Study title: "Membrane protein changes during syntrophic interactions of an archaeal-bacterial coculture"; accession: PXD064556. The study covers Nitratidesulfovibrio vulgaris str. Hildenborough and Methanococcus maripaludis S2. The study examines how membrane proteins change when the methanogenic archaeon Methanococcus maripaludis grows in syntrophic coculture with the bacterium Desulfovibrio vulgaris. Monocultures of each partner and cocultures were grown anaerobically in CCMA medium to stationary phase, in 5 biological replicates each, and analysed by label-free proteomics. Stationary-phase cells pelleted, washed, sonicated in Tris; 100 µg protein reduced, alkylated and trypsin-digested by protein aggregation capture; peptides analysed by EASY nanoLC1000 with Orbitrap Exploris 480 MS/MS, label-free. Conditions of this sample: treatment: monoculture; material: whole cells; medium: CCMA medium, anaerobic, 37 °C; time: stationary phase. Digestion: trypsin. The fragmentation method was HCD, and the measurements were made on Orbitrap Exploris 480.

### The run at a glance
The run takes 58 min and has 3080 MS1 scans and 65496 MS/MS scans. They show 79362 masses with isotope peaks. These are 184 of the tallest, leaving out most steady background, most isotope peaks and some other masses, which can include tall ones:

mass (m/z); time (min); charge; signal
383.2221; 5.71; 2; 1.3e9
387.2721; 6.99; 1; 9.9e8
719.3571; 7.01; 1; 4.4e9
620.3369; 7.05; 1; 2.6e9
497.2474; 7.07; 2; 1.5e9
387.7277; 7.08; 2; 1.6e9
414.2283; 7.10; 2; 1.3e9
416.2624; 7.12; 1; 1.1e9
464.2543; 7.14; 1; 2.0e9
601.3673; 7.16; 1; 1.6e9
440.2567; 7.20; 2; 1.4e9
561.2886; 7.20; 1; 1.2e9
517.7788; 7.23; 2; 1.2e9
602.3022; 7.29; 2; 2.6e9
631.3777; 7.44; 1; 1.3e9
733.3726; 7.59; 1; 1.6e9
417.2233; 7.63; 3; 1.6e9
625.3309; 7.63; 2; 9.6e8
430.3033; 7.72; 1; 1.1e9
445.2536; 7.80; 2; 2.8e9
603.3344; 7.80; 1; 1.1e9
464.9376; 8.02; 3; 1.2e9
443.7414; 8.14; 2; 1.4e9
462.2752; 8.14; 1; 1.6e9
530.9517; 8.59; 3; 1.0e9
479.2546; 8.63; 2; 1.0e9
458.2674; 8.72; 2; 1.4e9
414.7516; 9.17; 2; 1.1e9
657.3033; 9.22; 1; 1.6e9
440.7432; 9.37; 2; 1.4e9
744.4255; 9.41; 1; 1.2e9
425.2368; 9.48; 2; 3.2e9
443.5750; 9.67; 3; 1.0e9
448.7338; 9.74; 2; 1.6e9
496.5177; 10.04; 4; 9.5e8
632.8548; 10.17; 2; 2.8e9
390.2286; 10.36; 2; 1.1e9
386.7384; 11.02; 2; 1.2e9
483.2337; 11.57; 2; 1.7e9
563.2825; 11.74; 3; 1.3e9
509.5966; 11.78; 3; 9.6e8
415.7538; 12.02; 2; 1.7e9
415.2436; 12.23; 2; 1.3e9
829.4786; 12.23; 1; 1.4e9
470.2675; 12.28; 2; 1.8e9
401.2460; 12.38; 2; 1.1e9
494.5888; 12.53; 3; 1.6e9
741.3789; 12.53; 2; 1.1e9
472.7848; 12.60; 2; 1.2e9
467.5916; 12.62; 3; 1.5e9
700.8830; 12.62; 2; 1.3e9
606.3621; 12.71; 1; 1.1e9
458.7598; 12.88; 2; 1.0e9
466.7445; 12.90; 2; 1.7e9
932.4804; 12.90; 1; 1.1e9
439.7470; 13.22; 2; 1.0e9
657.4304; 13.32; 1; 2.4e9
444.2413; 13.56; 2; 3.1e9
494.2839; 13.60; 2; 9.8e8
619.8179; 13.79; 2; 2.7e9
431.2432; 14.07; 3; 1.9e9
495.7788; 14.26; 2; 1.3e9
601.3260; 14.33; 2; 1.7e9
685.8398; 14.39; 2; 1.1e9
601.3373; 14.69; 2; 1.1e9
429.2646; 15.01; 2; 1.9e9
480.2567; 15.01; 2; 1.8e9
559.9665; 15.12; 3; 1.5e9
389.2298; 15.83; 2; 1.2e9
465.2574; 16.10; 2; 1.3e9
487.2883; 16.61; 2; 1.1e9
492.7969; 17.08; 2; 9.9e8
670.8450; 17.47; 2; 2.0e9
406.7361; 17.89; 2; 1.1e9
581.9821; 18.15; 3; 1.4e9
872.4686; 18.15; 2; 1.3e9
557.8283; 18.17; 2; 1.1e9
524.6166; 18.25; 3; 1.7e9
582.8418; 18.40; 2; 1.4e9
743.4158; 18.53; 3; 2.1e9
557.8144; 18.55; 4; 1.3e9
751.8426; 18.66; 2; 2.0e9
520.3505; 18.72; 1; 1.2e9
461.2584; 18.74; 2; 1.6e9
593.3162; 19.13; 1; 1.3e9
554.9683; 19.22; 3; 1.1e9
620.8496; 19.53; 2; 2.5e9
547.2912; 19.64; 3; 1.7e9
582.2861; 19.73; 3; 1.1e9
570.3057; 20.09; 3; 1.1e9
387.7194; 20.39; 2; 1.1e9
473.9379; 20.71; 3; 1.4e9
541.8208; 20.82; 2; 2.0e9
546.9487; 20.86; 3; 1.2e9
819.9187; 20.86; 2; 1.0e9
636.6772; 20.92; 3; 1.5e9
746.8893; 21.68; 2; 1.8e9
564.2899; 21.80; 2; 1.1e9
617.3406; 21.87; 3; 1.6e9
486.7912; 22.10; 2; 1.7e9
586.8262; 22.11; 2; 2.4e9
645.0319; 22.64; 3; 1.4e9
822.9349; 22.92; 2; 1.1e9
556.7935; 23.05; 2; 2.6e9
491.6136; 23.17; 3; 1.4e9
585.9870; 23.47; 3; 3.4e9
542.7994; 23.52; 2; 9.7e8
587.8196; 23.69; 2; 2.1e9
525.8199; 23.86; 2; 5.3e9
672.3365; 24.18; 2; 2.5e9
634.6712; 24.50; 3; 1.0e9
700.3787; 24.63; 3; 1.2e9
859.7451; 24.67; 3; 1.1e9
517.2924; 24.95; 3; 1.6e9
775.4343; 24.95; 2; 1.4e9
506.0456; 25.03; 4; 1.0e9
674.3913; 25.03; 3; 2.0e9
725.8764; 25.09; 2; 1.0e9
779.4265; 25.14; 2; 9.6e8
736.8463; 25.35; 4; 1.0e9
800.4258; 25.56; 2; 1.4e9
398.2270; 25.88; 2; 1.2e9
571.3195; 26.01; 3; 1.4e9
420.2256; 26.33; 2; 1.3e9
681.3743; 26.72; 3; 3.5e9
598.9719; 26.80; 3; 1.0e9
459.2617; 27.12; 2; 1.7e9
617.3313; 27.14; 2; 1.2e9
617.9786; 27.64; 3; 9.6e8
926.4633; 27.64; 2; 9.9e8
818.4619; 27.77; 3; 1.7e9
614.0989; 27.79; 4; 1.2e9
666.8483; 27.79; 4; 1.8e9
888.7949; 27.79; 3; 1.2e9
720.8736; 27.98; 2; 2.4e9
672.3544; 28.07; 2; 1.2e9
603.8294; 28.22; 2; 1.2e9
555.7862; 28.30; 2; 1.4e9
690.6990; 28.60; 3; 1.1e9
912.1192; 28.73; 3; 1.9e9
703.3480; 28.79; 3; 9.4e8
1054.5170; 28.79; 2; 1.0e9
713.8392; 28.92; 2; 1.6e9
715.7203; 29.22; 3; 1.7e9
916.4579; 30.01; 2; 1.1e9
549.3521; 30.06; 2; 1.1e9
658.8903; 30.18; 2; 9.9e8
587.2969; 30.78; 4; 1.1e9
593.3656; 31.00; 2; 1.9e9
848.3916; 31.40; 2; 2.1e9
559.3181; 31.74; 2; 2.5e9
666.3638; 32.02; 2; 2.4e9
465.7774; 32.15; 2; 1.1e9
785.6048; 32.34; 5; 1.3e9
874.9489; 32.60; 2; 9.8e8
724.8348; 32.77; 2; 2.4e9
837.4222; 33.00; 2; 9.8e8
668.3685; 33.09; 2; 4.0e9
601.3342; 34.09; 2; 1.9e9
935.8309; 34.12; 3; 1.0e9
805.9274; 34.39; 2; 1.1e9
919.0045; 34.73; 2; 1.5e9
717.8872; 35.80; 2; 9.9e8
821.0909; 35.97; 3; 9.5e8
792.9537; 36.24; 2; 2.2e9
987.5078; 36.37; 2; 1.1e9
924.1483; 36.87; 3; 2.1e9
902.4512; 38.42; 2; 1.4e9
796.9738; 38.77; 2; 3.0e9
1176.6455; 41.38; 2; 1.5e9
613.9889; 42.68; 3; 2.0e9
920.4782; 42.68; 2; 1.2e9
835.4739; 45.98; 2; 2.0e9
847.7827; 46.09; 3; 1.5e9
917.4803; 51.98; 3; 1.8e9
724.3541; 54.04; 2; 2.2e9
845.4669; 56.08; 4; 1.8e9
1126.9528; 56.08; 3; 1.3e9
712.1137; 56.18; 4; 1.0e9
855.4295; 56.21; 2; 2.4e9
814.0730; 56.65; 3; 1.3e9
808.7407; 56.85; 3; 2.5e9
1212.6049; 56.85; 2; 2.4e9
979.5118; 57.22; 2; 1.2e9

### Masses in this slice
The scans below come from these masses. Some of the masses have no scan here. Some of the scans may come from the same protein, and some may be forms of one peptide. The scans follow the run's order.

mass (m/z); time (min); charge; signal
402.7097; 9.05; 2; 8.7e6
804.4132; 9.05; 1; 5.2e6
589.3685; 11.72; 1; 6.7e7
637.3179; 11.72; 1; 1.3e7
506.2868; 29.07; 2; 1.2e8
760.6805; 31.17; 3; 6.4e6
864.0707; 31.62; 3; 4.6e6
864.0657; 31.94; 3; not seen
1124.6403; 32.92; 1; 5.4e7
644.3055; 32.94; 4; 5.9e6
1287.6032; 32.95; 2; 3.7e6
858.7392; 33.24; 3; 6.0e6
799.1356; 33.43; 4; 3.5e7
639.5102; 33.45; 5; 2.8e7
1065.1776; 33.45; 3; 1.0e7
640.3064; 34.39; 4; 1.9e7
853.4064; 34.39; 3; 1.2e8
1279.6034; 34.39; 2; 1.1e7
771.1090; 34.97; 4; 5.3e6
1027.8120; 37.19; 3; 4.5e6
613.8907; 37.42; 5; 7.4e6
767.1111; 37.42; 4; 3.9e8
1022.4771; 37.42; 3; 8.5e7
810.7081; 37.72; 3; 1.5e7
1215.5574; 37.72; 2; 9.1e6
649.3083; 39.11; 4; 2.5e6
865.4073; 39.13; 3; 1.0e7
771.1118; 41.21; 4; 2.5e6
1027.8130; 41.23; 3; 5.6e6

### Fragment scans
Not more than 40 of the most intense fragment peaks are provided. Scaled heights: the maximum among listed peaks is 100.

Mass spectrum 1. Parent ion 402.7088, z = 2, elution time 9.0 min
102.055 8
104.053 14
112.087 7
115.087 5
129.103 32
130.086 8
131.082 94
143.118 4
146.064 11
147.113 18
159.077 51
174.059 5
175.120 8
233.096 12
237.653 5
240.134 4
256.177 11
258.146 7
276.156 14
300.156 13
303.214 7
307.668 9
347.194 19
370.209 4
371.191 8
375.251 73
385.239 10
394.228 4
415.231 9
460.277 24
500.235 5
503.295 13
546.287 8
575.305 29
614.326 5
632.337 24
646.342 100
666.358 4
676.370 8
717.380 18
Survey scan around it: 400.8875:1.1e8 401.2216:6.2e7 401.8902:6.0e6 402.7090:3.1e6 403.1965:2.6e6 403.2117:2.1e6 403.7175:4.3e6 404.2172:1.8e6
Candidates:
  SAADLAEK (near certain)
Fragment annotation: y_1 (147.113); y_2 (276.156); y_3 (347.194); y_4 (460.277); y_5 (575.305); y_6 (646.342); y_7 (717.380); b_2 (159.077); y_1-H2O (129.103); y_1-NH3 (130.086); y_2-H2O (258.146); a_2 (131.082); internal ADL (300.156); internal AADL (371.191); immonium E (102.055)

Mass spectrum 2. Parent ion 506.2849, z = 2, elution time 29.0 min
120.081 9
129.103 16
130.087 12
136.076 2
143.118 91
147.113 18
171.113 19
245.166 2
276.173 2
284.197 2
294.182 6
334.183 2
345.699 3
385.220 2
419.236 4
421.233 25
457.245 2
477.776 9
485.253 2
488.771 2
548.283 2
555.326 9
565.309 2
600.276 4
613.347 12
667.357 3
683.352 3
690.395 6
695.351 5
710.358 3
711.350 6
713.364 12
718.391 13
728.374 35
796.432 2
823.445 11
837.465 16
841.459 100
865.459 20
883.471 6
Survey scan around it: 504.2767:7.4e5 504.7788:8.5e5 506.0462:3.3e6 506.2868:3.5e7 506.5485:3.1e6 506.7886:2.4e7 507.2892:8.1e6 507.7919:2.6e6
Candidates:
  GILDRYFK (near certain)
Fragment annotation: y_1 (147.113); y_2 (294.182); y_3 (457.245); y_4 (613.347); y_5 (728.374); y_6 (841.459); y_6++ (421.233); y_7++ (477.776); b_2 (171.113); b_3 (284.197); b_5 (555.326); b_6 (718.391); b_7 (865.459); y_1-H2O (129.103); y_1-NH3 (130.087); y_2-H2O (276.173); y_5-H2O (710.358); y_5-NH3 (711.350); y_6-H2O (823.445); a_2 (143.118); a_6 (690.395); a_7 (837.465); internal LDR (385.220); internal LDRY (548.283); immonium F (120.081); immonium Y (136.076)

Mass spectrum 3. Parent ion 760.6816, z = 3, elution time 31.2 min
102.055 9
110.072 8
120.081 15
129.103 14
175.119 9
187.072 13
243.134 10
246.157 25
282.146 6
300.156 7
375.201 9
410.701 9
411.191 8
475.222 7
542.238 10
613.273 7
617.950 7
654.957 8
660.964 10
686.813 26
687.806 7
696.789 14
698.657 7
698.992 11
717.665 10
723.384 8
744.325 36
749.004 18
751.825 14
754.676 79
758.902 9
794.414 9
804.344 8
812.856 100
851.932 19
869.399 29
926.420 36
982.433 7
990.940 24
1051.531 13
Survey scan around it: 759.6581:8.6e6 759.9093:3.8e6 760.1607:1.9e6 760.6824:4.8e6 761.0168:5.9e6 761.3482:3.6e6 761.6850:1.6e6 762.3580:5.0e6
Candidates:
  EGLENIHDFFEESSRDEAR (near certain)
Fragment annotation: y_1 (175.119); y_2 (246.157); y_3 (375.201); y_7++ (410.701); y_8++ (475.222); y_10++ (613.273); y_11++ (686.813); y_12++ (744.325); y_13++ (812.856); y_14++ (869.399); y_15++ (926.420); y_16++ (990.940); y_16+++ (660.964); y_17+++ (698.657); y_18+++ (717.665); b_2 (187.072); b_3 (300.156); y_13-NH3++ (804.344); y_16-NH3++ (982.433); b_3-H2O (282.146); b_4-H2O (411.191); a_1 (102.055); prec-H2O+++ (754.676); internal LE (243.134); immonium H (110.072); immonium F (120.081); y_17+++ iso1 (698.992)

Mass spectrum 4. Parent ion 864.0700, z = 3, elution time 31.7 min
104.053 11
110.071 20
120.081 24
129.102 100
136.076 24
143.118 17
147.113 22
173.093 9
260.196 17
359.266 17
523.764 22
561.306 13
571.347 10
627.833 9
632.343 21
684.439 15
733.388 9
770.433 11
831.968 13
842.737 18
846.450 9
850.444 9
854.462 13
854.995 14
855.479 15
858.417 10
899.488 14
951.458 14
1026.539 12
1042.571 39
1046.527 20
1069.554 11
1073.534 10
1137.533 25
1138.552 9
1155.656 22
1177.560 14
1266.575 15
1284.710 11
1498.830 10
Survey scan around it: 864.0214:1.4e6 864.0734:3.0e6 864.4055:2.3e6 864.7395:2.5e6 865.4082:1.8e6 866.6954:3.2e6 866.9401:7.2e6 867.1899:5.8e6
Candidates:
  ATLKENLEM(ox)MFEGETM(ox)ANNEKK (very likely)
Fragment annotation: y_1 (147.113); y_5 (632.343); y_8 (951.458); y_10 (1137.533); y_11 (1266.575); b_2 (173.093); b_7 (770.433); b_8 (899.488); b_9 (1046.527); b_9++ (523.764); b_10 (1177.560); y_1-H2O (129.102); y_10-CH4SO (1073.534); prec-CH4SO+++ (842.737); immonium M (104.053); immonium F (120.081)

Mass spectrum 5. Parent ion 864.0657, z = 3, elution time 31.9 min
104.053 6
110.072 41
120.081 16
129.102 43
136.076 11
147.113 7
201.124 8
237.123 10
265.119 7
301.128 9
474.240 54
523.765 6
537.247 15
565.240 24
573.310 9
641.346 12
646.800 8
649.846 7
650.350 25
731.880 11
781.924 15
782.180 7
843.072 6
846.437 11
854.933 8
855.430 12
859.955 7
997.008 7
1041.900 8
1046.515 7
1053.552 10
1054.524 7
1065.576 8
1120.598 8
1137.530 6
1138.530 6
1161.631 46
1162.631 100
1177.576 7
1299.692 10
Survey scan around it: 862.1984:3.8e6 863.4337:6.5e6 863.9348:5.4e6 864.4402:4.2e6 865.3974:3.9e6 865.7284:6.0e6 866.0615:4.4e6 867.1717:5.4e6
The same precursor as scan 4 and at about the same time. Recurring here: scan 4's b_9, b_9++, b_10, y_1 and y_10.
Candidates:
  ATLKENLEM(ox)MFEGETM(ox)ANNEKK (toss-up)
Fragment annotation: y_1 (147.113); y_10 (1137.530); b_9 (1046.515); b_9++ (523.765); b_10 (1177.576); y_1-H2O (129.102); immonium M (104.053); immonium F (120.081); y_10 iso1 (1138.530)

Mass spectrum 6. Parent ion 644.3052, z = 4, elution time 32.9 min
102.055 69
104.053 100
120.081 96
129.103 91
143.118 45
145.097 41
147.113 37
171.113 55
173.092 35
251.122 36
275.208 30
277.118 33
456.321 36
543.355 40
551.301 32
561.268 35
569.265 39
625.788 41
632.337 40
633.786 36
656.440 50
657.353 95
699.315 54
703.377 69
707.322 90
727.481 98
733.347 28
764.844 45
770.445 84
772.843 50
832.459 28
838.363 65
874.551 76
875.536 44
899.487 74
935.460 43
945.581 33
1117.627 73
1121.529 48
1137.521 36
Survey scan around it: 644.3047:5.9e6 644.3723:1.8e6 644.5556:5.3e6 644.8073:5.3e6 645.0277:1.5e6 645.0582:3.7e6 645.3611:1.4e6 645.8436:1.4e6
Candidates:
  ATLKENLEMM(ox)FEGETMANNEKK (toss-up)
  ATLKENLEM(ox)MFEGETMANNEKK (long shot)
  ATLKENLEMMFEGETM(ox)ANNEKK (long shot)
Same sequence; the site is what is uncertain.
Fragment annotation for the first candidate: y_1 (147.113); y_2 (275.208); y_5 (632.337); y_6 (703.377); y_8 (935.460); y_10 (1121.529); y_10++ (561.268); y_11++ (625.788); y_12++ (699.315); y_13++ (772.843); y_14++ (838.363); b_2 (173.092); b_6 (657.353); b_7 (770.445); b_8 (899.487); y_1-H2O (129.103); a_2 (145.097); internal FE (277.118); immonium E (102.055); immonium M (104.053); immonium F (120.081)

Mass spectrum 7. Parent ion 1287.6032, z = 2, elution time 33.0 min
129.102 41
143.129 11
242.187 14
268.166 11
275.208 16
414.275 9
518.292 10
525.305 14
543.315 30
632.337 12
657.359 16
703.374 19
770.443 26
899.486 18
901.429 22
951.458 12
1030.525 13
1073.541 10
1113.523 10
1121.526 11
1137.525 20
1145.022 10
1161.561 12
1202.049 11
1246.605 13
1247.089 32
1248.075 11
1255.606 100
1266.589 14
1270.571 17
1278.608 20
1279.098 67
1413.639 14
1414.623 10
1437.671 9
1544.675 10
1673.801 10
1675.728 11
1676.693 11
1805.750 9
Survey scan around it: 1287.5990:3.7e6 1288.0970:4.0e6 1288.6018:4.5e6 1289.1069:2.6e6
Against scan 4, the neutral mass is about 16.00 Da lighter. Recurring here: scan 4's b_7, b_8, y_5, y_8 and y_10. Shifted by that mass: scan 4's b_9 to 1030.525, b_10 to 1161.561.
Candidates:
  ATLKENLEMMFEGETM(ox)ANNEKK (near certain)
Fragment annotation: y_2 (275.208); y_4 (518.292); y_5 (632.337); y_6 (703.374); y_8 (951.458); y_10 (1137.525); y_12 (1413.639); y_13 (1544.675); y_14 (1675.728); y_19++ (1145.022); b_4 (414.275); b_5 (543.315); b_6 (657.359); b_7 (770.443); b_8 (899.486); b_9 (1030.525); b_10 (1161.561); b_12 (1437.671); y_1-H2O (129.102); b_3-H2O (268.166); b_5-H2O (525.305); prec-CH4SO++ (1255.606); prec-NH3++ (1279.098); internal LK (242.187)

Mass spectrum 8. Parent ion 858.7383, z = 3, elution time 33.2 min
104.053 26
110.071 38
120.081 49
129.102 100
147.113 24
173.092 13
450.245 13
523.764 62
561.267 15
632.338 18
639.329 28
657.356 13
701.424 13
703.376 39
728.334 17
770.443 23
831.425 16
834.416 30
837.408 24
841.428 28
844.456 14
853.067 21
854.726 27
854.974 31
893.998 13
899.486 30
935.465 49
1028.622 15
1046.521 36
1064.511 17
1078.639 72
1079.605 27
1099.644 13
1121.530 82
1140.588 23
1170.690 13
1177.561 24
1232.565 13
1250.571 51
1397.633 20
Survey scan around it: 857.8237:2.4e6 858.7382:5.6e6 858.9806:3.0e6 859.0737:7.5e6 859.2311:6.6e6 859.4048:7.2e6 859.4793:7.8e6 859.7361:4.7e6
The same neutral mass as scan 7, at another charge and at about the same time. A modification may sit on another residue here, which would move the fragments between the two sites. Recurring here: scan 7's b_6, b_7, b_8, y_5 and y_6.
Candidates:
  ATLKENLEM(ox)MFEGETMANNEKK (near certain)
Fragment annotation: y_1 (147.113); y_5 (632.338); y_6 (703.376); y_7 (834.416); y_8 (935.465); y_9 (1064.511); y_10 (1121.530); y_10++ (561.267); y_11 (1250.571); y_12 (1397.633); b_2 (173.092); b_6 (657.356); b_7 (770.443); b_8 (899.486); b_8++ (450.245); b_9 (1046.521); b_9++ (523.764); b_10 (1177.561); y_1-H2O (129.102); y_11-H2O (1232.565); prec-CH4SO+++ (837.408); prec-NH3+++ (853.067); immonium M (104.053); immonium F (120.081)
Probable second peptide in the scan: KAEELLDQNVHPTIVVKGYQAAAQKAQELLK, 4+, precursor 858.98. Ions: y_6 (701.424); y_10 (1099.644); b_10 (1140.588); y_11 (1170.690)

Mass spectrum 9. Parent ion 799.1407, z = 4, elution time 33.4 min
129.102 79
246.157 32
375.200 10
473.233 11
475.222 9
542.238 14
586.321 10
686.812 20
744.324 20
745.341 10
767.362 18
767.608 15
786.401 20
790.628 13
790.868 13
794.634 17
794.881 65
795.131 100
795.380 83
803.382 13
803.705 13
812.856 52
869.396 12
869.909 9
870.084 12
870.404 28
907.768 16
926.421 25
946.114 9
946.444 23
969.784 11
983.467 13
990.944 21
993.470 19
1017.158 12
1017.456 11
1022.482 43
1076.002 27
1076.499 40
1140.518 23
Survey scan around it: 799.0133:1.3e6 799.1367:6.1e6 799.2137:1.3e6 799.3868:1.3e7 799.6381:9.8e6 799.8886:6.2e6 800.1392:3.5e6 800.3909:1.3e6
Compared with scan 3, the neutral mass is about 913.51 Da heavier. Recurring here: scan 3's y_3, y_8++, y_11++, y_12++, y_13++, y_14++, y_15++ and y_16++.
Candidates:
  KSAADLAEKEGLENIHDFFEESSRDEAR (very likely)
Fragment annotation: y_2 (246.157); y_3 (375.200); y_8++ (475.222); y_11++ (686.812); y_12++ (744.324); y_13++ (812.856); y_13+++ (542.238); y_14++ (869.396); y_15++ (926.421); y_16++ (990.944); y_18++ (1076.002); y_19++ (1140.518); y_20+++ (803.382); y_22+++ (870.084); y_23+++ (907.768); y_24+++ (946.114); y_25+++ (969.784); y_26+++ (993.470); y_27+++ (1022.482); b_5 (473.233); b_6 (586.321); b_8 (786.401); b_26+++ (983.467); prec-H2O++++ (794.634); prec-NH3++++ (794.881); prec-NH3++++ iso1 (795.131); prec-NH3++++ iso2 (795.380); y_24+++ iso1 (946.444); y_18++ iso1 (1076.499)

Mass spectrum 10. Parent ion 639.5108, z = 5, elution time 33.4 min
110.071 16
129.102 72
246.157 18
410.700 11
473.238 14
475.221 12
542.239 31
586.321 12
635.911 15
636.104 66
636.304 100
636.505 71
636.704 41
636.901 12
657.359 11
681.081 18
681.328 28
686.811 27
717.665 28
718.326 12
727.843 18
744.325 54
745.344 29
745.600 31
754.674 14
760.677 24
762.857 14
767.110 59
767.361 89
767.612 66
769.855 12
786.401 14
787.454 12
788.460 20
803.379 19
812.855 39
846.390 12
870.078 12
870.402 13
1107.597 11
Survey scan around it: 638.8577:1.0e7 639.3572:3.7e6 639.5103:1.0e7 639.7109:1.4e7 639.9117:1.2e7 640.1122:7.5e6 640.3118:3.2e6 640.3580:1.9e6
Same neutral mass as scan 9, in a different charge state and at about the same time. Shared peaks include that scan's y_2, y_8++, y_11++, y_12++, y_13++, y_13+++, y_20+++ and y_22+++.
Candidates:
  KSAADLAEKEGLENIHDFFEESSRDEAR (very likely)
Fragment annotation: y_2 (246.157); y_7++ (410.700); y_8++ (475.221); y_11++ (686.811); y_12++ (744.325); y_13++ (812.855); y_13+++ (542.239); y_18+++ (717.665); y_19+++ (760.677); y_20+++ (803.379); y_21+++ (846.390); y_22+++ (870.078); b_5 (473.238); b_6 (586.321); b_7 (657.359); b_8 (786.401); prec-H2O^5 (635.911); prec-NH3^5 (636.104); immonium H (110.071); prec-NH3^5 iso1 (636.304); prec-NH3^5 iso2 (636.505); prec-NH3^5 iso3 (636.704)

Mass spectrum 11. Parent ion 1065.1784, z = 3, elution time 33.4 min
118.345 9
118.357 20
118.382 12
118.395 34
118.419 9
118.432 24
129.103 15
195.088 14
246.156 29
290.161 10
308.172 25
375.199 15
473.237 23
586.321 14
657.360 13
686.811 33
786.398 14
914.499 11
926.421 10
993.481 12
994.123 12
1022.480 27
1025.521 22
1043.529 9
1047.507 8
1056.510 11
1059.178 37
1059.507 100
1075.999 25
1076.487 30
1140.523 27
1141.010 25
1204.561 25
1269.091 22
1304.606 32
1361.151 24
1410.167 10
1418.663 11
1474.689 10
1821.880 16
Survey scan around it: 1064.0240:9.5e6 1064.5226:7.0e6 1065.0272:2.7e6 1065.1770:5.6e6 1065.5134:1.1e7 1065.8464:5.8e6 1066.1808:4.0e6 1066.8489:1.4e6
The same neutral mass as scan 10, in a different charge state and at about the same time. The peaks in common include that scan's b_5, b_6, b_7, b_8, y_2 and y_11++.
Candidates:
  KSAADLAEKEGLENIHDFFEESSRDEAR (very likely)
Fragment annotation: y_2 (246.156); y_3 (375.199); y_11++ (686.811); y_15++ (926.421); y_18++ (1075.999); y_19++ (1140.523); y_20++ (1204.561); y_21++ (1269.091); y_22++ (1304.606); y_23++ (1361.151); y_24++ (1418.663); y_27+++ (1022.480); b_5 (473.237); b_6 (586.321); b_7 (657.360); b_8 (786.398); b_9 (914.499); b_10 (1043.529); b_17 (1821.880); b_25++ (1410.167); b_26++ (1474.689); b_10-H2O (1025.521); prec-H2O+++ (1059.178); prec-NH3+++ (1059.507)

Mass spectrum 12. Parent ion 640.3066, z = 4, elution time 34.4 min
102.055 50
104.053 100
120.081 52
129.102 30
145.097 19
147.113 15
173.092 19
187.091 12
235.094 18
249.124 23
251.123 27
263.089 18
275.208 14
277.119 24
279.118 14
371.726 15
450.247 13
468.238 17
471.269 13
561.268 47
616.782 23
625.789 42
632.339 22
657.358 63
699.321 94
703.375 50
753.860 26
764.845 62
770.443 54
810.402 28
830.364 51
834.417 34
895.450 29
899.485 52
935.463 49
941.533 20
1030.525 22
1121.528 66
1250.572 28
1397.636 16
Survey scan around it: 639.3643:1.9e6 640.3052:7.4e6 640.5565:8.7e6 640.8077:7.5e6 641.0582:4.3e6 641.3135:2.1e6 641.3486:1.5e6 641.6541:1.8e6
Relative to scan 7, this peptide measures about 15.99 Da lighter. Recurring here: scan 7's b_6, b_7, b_8, b_9, y_2, y_5 and y_6. Moved by the same mass: scan 7's y_8 to 935.463, y_10 to 1121.528, y_12 to 1397.636.
Candidates:
  ATLKENLEMMFEGETMANNEKK (near certain)
Fragment annotation: y_1 (147.113); y_2 (275.208); y_5 (632.339); y_6 (703.375); y_7 (834.417); y_8 (935.463); y_8++ (468.238); y_10 (1121.528); y_10++ (561.268); y_11 (1250.572); y_11++ (625.789); y_12 (1397.636); y_12++ (699.321); y_13++ (764.845); y_14++ (830.364); b_2 (173.092); b_6 (657.358); b_7 (770.443); b_8 (899.485); b_8++ (450.247); b_9 (1030.525); y_1-H2O (129.102); y_11-H2O++ (616.782); a_2 (145.097); internal MM-CO (235.094); internal FE-CO (249.124); internal MF-CO (251.123); internal MM (263.089); internal FE (277.119); internal MF (279.118); immonium E (102.055); immonium M (104.053); immonium F (120.081)

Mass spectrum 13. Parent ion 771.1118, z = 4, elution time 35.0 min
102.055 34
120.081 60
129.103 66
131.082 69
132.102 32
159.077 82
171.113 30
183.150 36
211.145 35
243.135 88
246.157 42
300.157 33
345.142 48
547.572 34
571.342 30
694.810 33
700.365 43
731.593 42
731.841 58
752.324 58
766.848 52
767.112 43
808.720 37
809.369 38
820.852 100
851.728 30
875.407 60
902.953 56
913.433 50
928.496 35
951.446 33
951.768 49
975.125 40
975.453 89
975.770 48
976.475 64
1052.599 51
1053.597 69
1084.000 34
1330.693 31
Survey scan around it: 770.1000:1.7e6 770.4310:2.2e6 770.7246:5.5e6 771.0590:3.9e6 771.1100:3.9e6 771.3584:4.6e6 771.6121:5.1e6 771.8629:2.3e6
Candidates: no reliable match

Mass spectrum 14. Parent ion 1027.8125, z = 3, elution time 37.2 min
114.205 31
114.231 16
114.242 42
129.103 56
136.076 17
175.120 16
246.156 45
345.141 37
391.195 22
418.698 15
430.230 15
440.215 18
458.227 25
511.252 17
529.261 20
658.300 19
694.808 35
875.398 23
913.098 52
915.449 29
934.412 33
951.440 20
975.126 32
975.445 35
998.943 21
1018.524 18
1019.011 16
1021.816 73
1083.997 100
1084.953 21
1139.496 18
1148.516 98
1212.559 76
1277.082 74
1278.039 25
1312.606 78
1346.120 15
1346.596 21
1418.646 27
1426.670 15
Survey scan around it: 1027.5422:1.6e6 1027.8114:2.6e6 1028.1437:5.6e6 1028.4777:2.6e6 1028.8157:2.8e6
Candidates: unassigned

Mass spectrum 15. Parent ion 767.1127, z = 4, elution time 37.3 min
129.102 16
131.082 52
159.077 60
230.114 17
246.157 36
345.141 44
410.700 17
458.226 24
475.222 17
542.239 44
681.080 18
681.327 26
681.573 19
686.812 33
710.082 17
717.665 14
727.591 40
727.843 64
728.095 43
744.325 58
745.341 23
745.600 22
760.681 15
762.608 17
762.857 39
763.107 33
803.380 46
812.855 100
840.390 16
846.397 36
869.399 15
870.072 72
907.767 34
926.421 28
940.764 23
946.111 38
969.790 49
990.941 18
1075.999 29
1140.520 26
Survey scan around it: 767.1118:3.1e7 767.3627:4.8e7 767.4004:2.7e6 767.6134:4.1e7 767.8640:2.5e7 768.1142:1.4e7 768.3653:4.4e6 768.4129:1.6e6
Against scan 11, the neutral mass is about 128.09 Da lighter. Recurring here: scan 11's y_2, y_11++, y_15++, y_18++ and y_19++. Moved by the same mass: that scan's b_5 to 345.141 (b_4 here), b_6 to 458.226 (b_5 here).
Candidates:
  SAADLAEKEGLENIHDFFEESSRDEAR (near certain)
Fragment annotation: y_2 (246.157); y_7++ (410.700); y_8++ (475.222); y_11++ (686.812); y_12++ (744.325); y_13++ (812.855); y_13+++ (542.239); y_14++ (869.399); y_15++ (926.421); y_16++ (990.941); y_18++ (1075.999); y_18+++ (717.665); y_19++ (1140.520); y_19+++ (760.681); y_20+++ (803.380); y_21+++ (846.397); y_22+++ (870.072); y_23+++ (907.767); y_24+++ (946.111); y_25+++ (969.790); y_25++++ (727.591); b_2 (159.077); b_3 (230.114); b_4 (345.141); b_5 (458.226); b_25+++ (940.764); a_2 (131.082); prec-H2O++++ (762.608); prec-NH3++++ (762.857); y_25++++ iso1 (727.843); y_25++++ iso2 (728.095); prec-NH3++++ iso1 (763.107)

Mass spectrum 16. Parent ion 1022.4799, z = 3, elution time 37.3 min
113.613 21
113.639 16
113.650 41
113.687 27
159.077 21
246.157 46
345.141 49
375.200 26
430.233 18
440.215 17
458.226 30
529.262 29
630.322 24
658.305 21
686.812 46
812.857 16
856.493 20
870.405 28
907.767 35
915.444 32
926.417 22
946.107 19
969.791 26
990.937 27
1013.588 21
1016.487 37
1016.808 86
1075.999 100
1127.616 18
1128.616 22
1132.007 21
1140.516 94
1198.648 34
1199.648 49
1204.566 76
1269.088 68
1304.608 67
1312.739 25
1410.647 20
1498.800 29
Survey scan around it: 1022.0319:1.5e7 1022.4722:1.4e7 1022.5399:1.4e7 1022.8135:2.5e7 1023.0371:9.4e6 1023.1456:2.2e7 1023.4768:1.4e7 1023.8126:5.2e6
The same neutral mass as scan 15, at another charge and at about the same time. Shared peaks include that scan's y_11++, y_13++, y_15++, y_16++, y_18++, y_19++, y_24+++ and y_25+++.
Candidates:
  SAADLAEKEGLENIHDFFEESSRDEAR (near certain)
Fragment annotation: y_2 (246.157); y_3 (375.200); y_11++ (686.812); y_13++ (812.857); y_15++ (926.417); y_16++ (990.937); y_18++ (1075.999); y_19++ (1140.516); y_20++ (1204.566); y_21++ (1269.088); y_22++ (1304.608); y_24+++ (946.107); y_25+++ (969.791); b_2 (159.077); b_4 (345.141); b_5 (458.226); b_6 (529.262); b_7 (658.305); b_9 (915.444); b_25++ (1410.647); y_19-NH3++ (1132.007); b_5-H2O (440.215); a_5 (430.233); prec-NH3+++ (1016.808)
Probable second peptide in the scan: MLETAGEIADGVLINASNPK, 2+, precursor 1022.02. Ions: y_6 (630.322); y_8 (856.493); y_11 (1127.616); y_12 (1198.648)

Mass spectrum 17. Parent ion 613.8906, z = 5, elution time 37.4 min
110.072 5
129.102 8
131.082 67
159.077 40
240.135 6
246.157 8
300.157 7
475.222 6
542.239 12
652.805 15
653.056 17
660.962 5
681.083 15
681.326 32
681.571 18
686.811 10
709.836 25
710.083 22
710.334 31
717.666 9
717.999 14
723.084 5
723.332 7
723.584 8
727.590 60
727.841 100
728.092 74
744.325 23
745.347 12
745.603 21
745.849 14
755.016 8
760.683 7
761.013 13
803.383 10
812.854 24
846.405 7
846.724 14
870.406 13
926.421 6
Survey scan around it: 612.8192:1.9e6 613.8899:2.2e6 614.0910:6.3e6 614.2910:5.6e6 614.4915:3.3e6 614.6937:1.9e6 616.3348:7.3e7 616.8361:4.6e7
The same neutral mass as scan 16, at another charge and at about the same time. Shared peaks include scan 16's b_2, y_2, y_11++, y_13++ and y_15++.
Candidates:
  SAADLAEKEGLENIHDFFEESSRDEAR (very likely)
Fragment annotation: y_2 (246.157); y_8++ (475.222); y_11++ (686.811); y_12++ (744.325); y_13++ (812.854); y_13+++ (542.239); y_15++ (926.421); y_16+++ (660.962); y_18+++ (717.666); y_19+++ (760.683); y_20+++ (803.383); b_2 (159.077); a_2 (131.082); internal ADL (300.157); immonium H (110.072); y_18+++ iso1 (717.999); y_19+++ iso1 (761.013)

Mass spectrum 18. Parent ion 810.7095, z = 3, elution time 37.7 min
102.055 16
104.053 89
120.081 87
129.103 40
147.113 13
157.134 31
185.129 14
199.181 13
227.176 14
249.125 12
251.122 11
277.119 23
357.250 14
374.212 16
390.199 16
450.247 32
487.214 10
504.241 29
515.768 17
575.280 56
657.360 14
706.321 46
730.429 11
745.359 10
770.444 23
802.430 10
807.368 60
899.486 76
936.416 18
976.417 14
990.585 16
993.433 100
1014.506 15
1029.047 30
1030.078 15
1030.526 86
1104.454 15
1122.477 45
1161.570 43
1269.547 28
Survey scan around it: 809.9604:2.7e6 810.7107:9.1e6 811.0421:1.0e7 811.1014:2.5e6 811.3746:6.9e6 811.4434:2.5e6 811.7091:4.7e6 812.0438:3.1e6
Against scan 12, the neutral mass is about 128.09 Da lighter. Shared peaks include scan 12's b_6, b_7, b_8, b_8++, b_9 and y_1. Shifted by that mass: that scan's y_5 to 504.241 (y_4 here), y_6 to 575.280 (y_5 here), y_7 to 706.321 (y_6 here), y_8 to 807.368 (y_7 here), y_10 to 993.433 (y_9 here).
Candidates:
  ATLKENLEMMFEGETMANNEK (near certain)
Fragment annotation: y_1 (147.113); y_3 (390.199); y_4 (504.241); y_5 (575.280); y_6 (706.321); y_7 (807.368); y_8 (936.416); y_9 (993.433); y_10 (1122.477); y_11 (1269.547); b_6 (657.360); b_7 (770.444); b_8 (899.486); b_8++ (450.247); b_9 (1030.526); b_9++ (515.768); b_10 (1161.570); y_1-H2O (129.103); y_4-NH3 (487.214); internal FE-CO (249.125); internal FE (277.119); immonium E (102.055); immonium M (104.053); immonium F (120.081)

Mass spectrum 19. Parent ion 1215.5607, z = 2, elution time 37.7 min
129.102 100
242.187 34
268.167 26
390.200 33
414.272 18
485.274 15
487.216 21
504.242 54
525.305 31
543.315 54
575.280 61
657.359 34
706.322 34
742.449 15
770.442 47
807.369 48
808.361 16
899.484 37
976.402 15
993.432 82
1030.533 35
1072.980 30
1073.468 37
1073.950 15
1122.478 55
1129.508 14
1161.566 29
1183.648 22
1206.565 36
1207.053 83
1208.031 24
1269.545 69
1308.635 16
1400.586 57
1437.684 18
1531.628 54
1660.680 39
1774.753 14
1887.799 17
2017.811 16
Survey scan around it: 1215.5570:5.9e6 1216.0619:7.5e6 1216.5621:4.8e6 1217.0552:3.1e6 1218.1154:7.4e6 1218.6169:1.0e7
The same neutral mass as scan 18, at another charge and at about the same time. Shared peaks include scan 18's y_3, y_4, y_5, y_6, y_7, y_9, y_10 and y_11.
Candidates:
  ATLKENLEMMFEGETMANNEK (near certain)
Fragment annotation: y_3 (390.200); y_4 (504.242); y_5 (575.280); y_6 (706.322); y_7 (807.369); y_9 (993.432); y_10 (1122.478); y_11 (1269.545); y_12 (1400.586); y_13 (1531.628); y_14 (1660.680); y_16 (1887.799); y_18++ (1072.980); y_19++ (1129.508); b_4 (414.272); b_5 (543.315); b_6 (657.359); b_7 (770.442); b_8 (899.484); b_9 (1030.533); b_10 (1161.566); b_11 (1308.635); b_12 (1437.684); y_1-H2O (129.102); y_4-NH3 (487.216); y_9-NH3 (976.402); b_3-H2O (268.167); b_5-H2O (525.305); a_7 (742.449); prec-NH3++ (1207.053); internal LK (242.187); internal LKEN (485.274)

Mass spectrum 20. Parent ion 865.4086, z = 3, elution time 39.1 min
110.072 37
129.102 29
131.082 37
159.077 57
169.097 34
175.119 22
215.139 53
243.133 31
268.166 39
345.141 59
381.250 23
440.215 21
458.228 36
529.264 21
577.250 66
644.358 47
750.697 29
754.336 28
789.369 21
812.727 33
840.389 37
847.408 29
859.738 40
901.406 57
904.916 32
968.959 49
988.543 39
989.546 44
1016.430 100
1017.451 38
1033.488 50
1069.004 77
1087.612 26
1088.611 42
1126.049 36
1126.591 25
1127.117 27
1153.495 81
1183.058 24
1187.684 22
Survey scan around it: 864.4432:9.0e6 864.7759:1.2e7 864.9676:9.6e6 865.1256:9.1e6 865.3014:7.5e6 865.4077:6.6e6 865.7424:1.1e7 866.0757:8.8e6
Relative to scan 16, this peptide measures about 471.21 Da lighter. The peaks in common include that scan's b_2, b_4, b_5 and b_6. Shifted by that mass, divided by the ion's charge: that scan's y_13++ to 577.250 (y_9++ here), y_18++ to 840.389 (y_14++ here), y_19++ to 904.916 (y_15++ here), y_20++ to 968.959 (y_16++ here), y_21++ to 1033.488 (y_17++ here).
Candidates:
  SAADLAEKEGLENIHDFFEESSR (near certain)
Fragment annotation: y_1 (175.119); y_6 (754.336); y_7 (901.406); y_8 (1016.430); y_9 (1153.495); y_9++ (577.250); y_14++ (840.389); y_15++ (904.916); y_16++ (968.959); y_17++ (1033.488); y_18++ (1069.004); y_20++ (1183.058); b_2 (159.077); b_4 (345.141); b_5 (458.228); b_6 (529.264); b_16++ (847.408); b_5-H2O (440.215); a_2 (131.082); prec-NH3+++ (859.738); internal LE-CO (215.139); internal LE (243.133); immonium H (110.072)

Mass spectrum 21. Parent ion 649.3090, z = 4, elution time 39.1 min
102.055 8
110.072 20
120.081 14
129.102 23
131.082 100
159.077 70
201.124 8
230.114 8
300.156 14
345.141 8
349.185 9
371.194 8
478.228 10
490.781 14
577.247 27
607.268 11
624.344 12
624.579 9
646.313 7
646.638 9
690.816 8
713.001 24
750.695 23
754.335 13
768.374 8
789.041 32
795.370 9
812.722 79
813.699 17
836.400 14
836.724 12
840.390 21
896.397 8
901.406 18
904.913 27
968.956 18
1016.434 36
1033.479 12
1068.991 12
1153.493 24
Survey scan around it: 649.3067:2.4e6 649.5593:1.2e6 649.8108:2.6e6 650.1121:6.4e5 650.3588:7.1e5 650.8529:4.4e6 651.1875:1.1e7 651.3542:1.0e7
Same neutral mass as scan 20, at another charge and at about the same time. The peaks in common include scan 20's y_8, y_9, y_9++, y_14++, y_15++, y_16++, y_17++ and y_18++.
Candidates:
  SAADLAEKEGLENIHDFFEESSR (near certain)
Fragment annotation: y_3 (349.185); y_4 (478.228); y_5 (607.268); y_6 (754.335); y_7 (901.406); y_8 (1016.434); y_9 (1153.493); y_9++ (577.247); y_11++ (690.816); y_14++ (840.390); y_15++ (904.913); y_16++ (968.956); y_16+++ (646.313); y_17++ (1033.479); y_18++ (1068.991); y_18+++ (713.001); y_19+++ (750.695); y_20+++ (789.041); y_21+++ (812.722); y_22+++ (836.400); b_2 (159.077); b_3 (230.114); b_4 (345.141); y_15-NH3++ (896.397); a_2 (131.082); internal ADL (300.156); internal AADL (371.194); immonium E (102.055); immonium H (110.072); immonium F (120.081)

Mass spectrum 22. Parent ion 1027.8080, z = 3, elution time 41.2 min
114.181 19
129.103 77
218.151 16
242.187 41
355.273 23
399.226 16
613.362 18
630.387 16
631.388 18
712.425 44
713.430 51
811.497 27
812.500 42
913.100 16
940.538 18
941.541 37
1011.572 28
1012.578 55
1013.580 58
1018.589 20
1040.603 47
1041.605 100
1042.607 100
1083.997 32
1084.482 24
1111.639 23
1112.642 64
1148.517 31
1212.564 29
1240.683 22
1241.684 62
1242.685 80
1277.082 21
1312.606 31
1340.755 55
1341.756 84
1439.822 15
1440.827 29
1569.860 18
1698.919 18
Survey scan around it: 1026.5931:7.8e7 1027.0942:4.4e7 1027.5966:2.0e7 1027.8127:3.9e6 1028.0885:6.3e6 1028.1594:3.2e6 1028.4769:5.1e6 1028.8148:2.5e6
Candidates:
  SAADLAEKEGLENIH(ox)DFFEESSRDEAR (long shot)
Fragment annotation: y_18++ (1083.997); y_19++ (1148.517); y_20++ (1212.564); y_21++ (1277.082); y_22++ (1312.606)

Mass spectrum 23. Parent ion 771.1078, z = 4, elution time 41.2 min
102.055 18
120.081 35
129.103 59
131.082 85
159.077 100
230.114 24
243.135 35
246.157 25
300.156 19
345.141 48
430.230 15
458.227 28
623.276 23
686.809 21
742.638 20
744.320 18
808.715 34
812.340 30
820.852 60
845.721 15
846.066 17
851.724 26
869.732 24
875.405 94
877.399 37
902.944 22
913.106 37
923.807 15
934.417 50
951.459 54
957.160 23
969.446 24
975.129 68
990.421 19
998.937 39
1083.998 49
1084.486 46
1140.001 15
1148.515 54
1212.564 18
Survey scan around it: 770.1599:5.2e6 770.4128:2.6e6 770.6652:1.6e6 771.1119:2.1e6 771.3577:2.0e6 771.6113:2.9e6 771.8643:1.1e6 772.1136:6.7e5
Relative to scan 15, the neutral mass is about 15.98 Da heavier. The peaks in common include scan 15's b_2, b_3, b_4, b_5, y_2, y_11++ and y_12++. Shifted by that mass, divided by the ion's charge: scan 15's y_13++ to 820.852, y_14++ to 877.399, y_15++ to 934.417, y_16++ to 998.937, y_18++ to 1083.998.
Candidates:
  SAADLAEKEGLENIH(ox)DFFEESSRDEAR (very likely)
Fragment annotation: y_2 (246.157); y_11++ (686.809); y_12++ (744.320); y_13++ (820.852); y_14++ (877.399); y_15++ (934.417); y_15+++ (623.276); y_16++ (998.937); y_18++ (1083.998); y_19++ (1148.515); y_20++ (1212.564); y_20+++ (808.715); y_21+++ (851.724); y_22+++ (875.405); y_23+++ (913.106); y_25+++ (975.129); b_2 (159.077); b_3 (230.114); b_4 (345.141); b_5 (458.227); y_13-NH3++ (812.340); y_16-NH3++ (990.421); y_19-NH3++ (1140.001); a_2 (131.082); a_5 (430.230); internal LE (243.135); internal ADL (300.156); immonium E (102.055); immonium F (120.081)

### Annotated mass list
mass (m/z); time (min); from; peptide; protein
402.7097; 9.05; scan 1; SAADLAEK; Rubrerythrin (Q6LY55)
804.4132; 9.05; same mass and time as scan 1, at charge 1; SAADLAEK; Rubrerythrin (Q6LY55)
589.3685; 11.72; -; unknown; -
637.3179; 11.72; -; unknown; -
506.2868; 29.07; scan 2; GILDRYFK; Rubrerythrin (Q6LY55)
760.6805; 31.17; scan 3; EGLENIHDFFEESSRDEAR; Rubrerythrin (Q6LY55)
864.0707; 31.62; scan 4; ATLKENLEM(ox)MFEGETM(ox)ANNEKK; Rubrerythrin (Q6LY55)
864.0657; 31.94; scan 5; ATLKENLEM(ox)MFEGETM(ox)ANNEKK (uncertain); Rubrerythrin (Q6LY55), if the peptide is right
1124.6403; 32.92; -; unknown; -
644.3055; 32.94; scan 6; ATLKENLEMM(ox)FEGETMANNEKK (site uncertain); Rubrerythrin (Q6LY55)
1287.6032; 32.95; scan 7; ATLKENLEMMFEGETM(ox)ANNEKK; Rubrerythrin (Q6LY55)
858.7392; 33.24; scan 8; ATLKENLEM(ox)MFEGETMANNEKK; Rubrerythrin (Q6LY55)
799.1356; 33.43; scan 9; KSAADLAEKEGLENIHDFFEESSRDEAR; Rubrerythrin (Q6LY55)
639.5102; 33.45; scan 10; KSAADLAEKEGLENIHDFFEESSRDEAR; Rubrerythrin (Q6LY55)
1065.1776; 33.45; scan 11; KSAADLAEKEGLENIHDFFEESSRDEAR; Rubrerythrin (Q6LY55)
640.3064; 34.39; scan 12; ATLKENLEMMFEGETMANNEKK; Rubrerythrin (Q6LY55)
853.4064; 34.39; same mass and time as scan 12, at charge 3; ATLKENLEMMFEGETMANNEKK; Rubrerythrin (Q6LY55)
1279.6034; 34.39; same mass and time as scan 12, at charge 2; ATLKENLEMMFEGETMANNEKK; Rubrerythrin (Q6LY55)
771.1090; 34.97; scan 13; unknown; -
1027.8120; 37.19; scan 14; unknown; -
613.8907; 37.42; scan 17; SAADLAEKEGLENIHDFFEESSRDEAR; Rubrerythrin (Q6LY55)
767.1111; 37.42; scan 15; SAADLAEKEGLENIHDFFEESSRDEAR; Rubrerythrin (Q6LY55)
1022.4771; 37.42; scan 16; SAADLAEKEGLENIHDFFEESSRDEAR; Rubrerythrin (Q6LY55)
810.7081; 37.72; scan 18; ATLKENLEMMFEGETMANNEK; Rubrerythrin (Q6LY55)
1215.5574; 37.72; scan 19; ATLKENLEMMFEGETMANNEK; Rubrerythrin (Q6LY55)
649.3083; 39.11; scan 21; SAADLAEKEGLENIHDFFEESSR; Rubrerythrin (Q6LY55)
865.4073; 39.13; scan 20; SAADLAEKEGLENIHDFFEESSR; Rubrerythrin (Q6LY55)
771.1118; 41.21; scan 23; SAADLAEKEGLENIH(ox)DFFEESSRDEAR; Rubrerythrin (Q6LY55)
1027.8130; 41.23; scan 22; SAADLAEKEGLENIH(ox)DFFEESSRDEAR (only a guess); Rubrerythrin (Q6LY55), if the peptide is right

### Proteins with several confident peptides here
- Scans 1, 2, 3, 4, 6, 7, 8, 9, 10, 11, 12, 15, 16, 17, 18, 19, 20, 21 and 23: 8 peptides of Rubrerythrin (MMP1136, Q6LY55). These scans cover residues 77-125 and 132-139 of its 139 residues. Scans 5 and 22 may belong here too.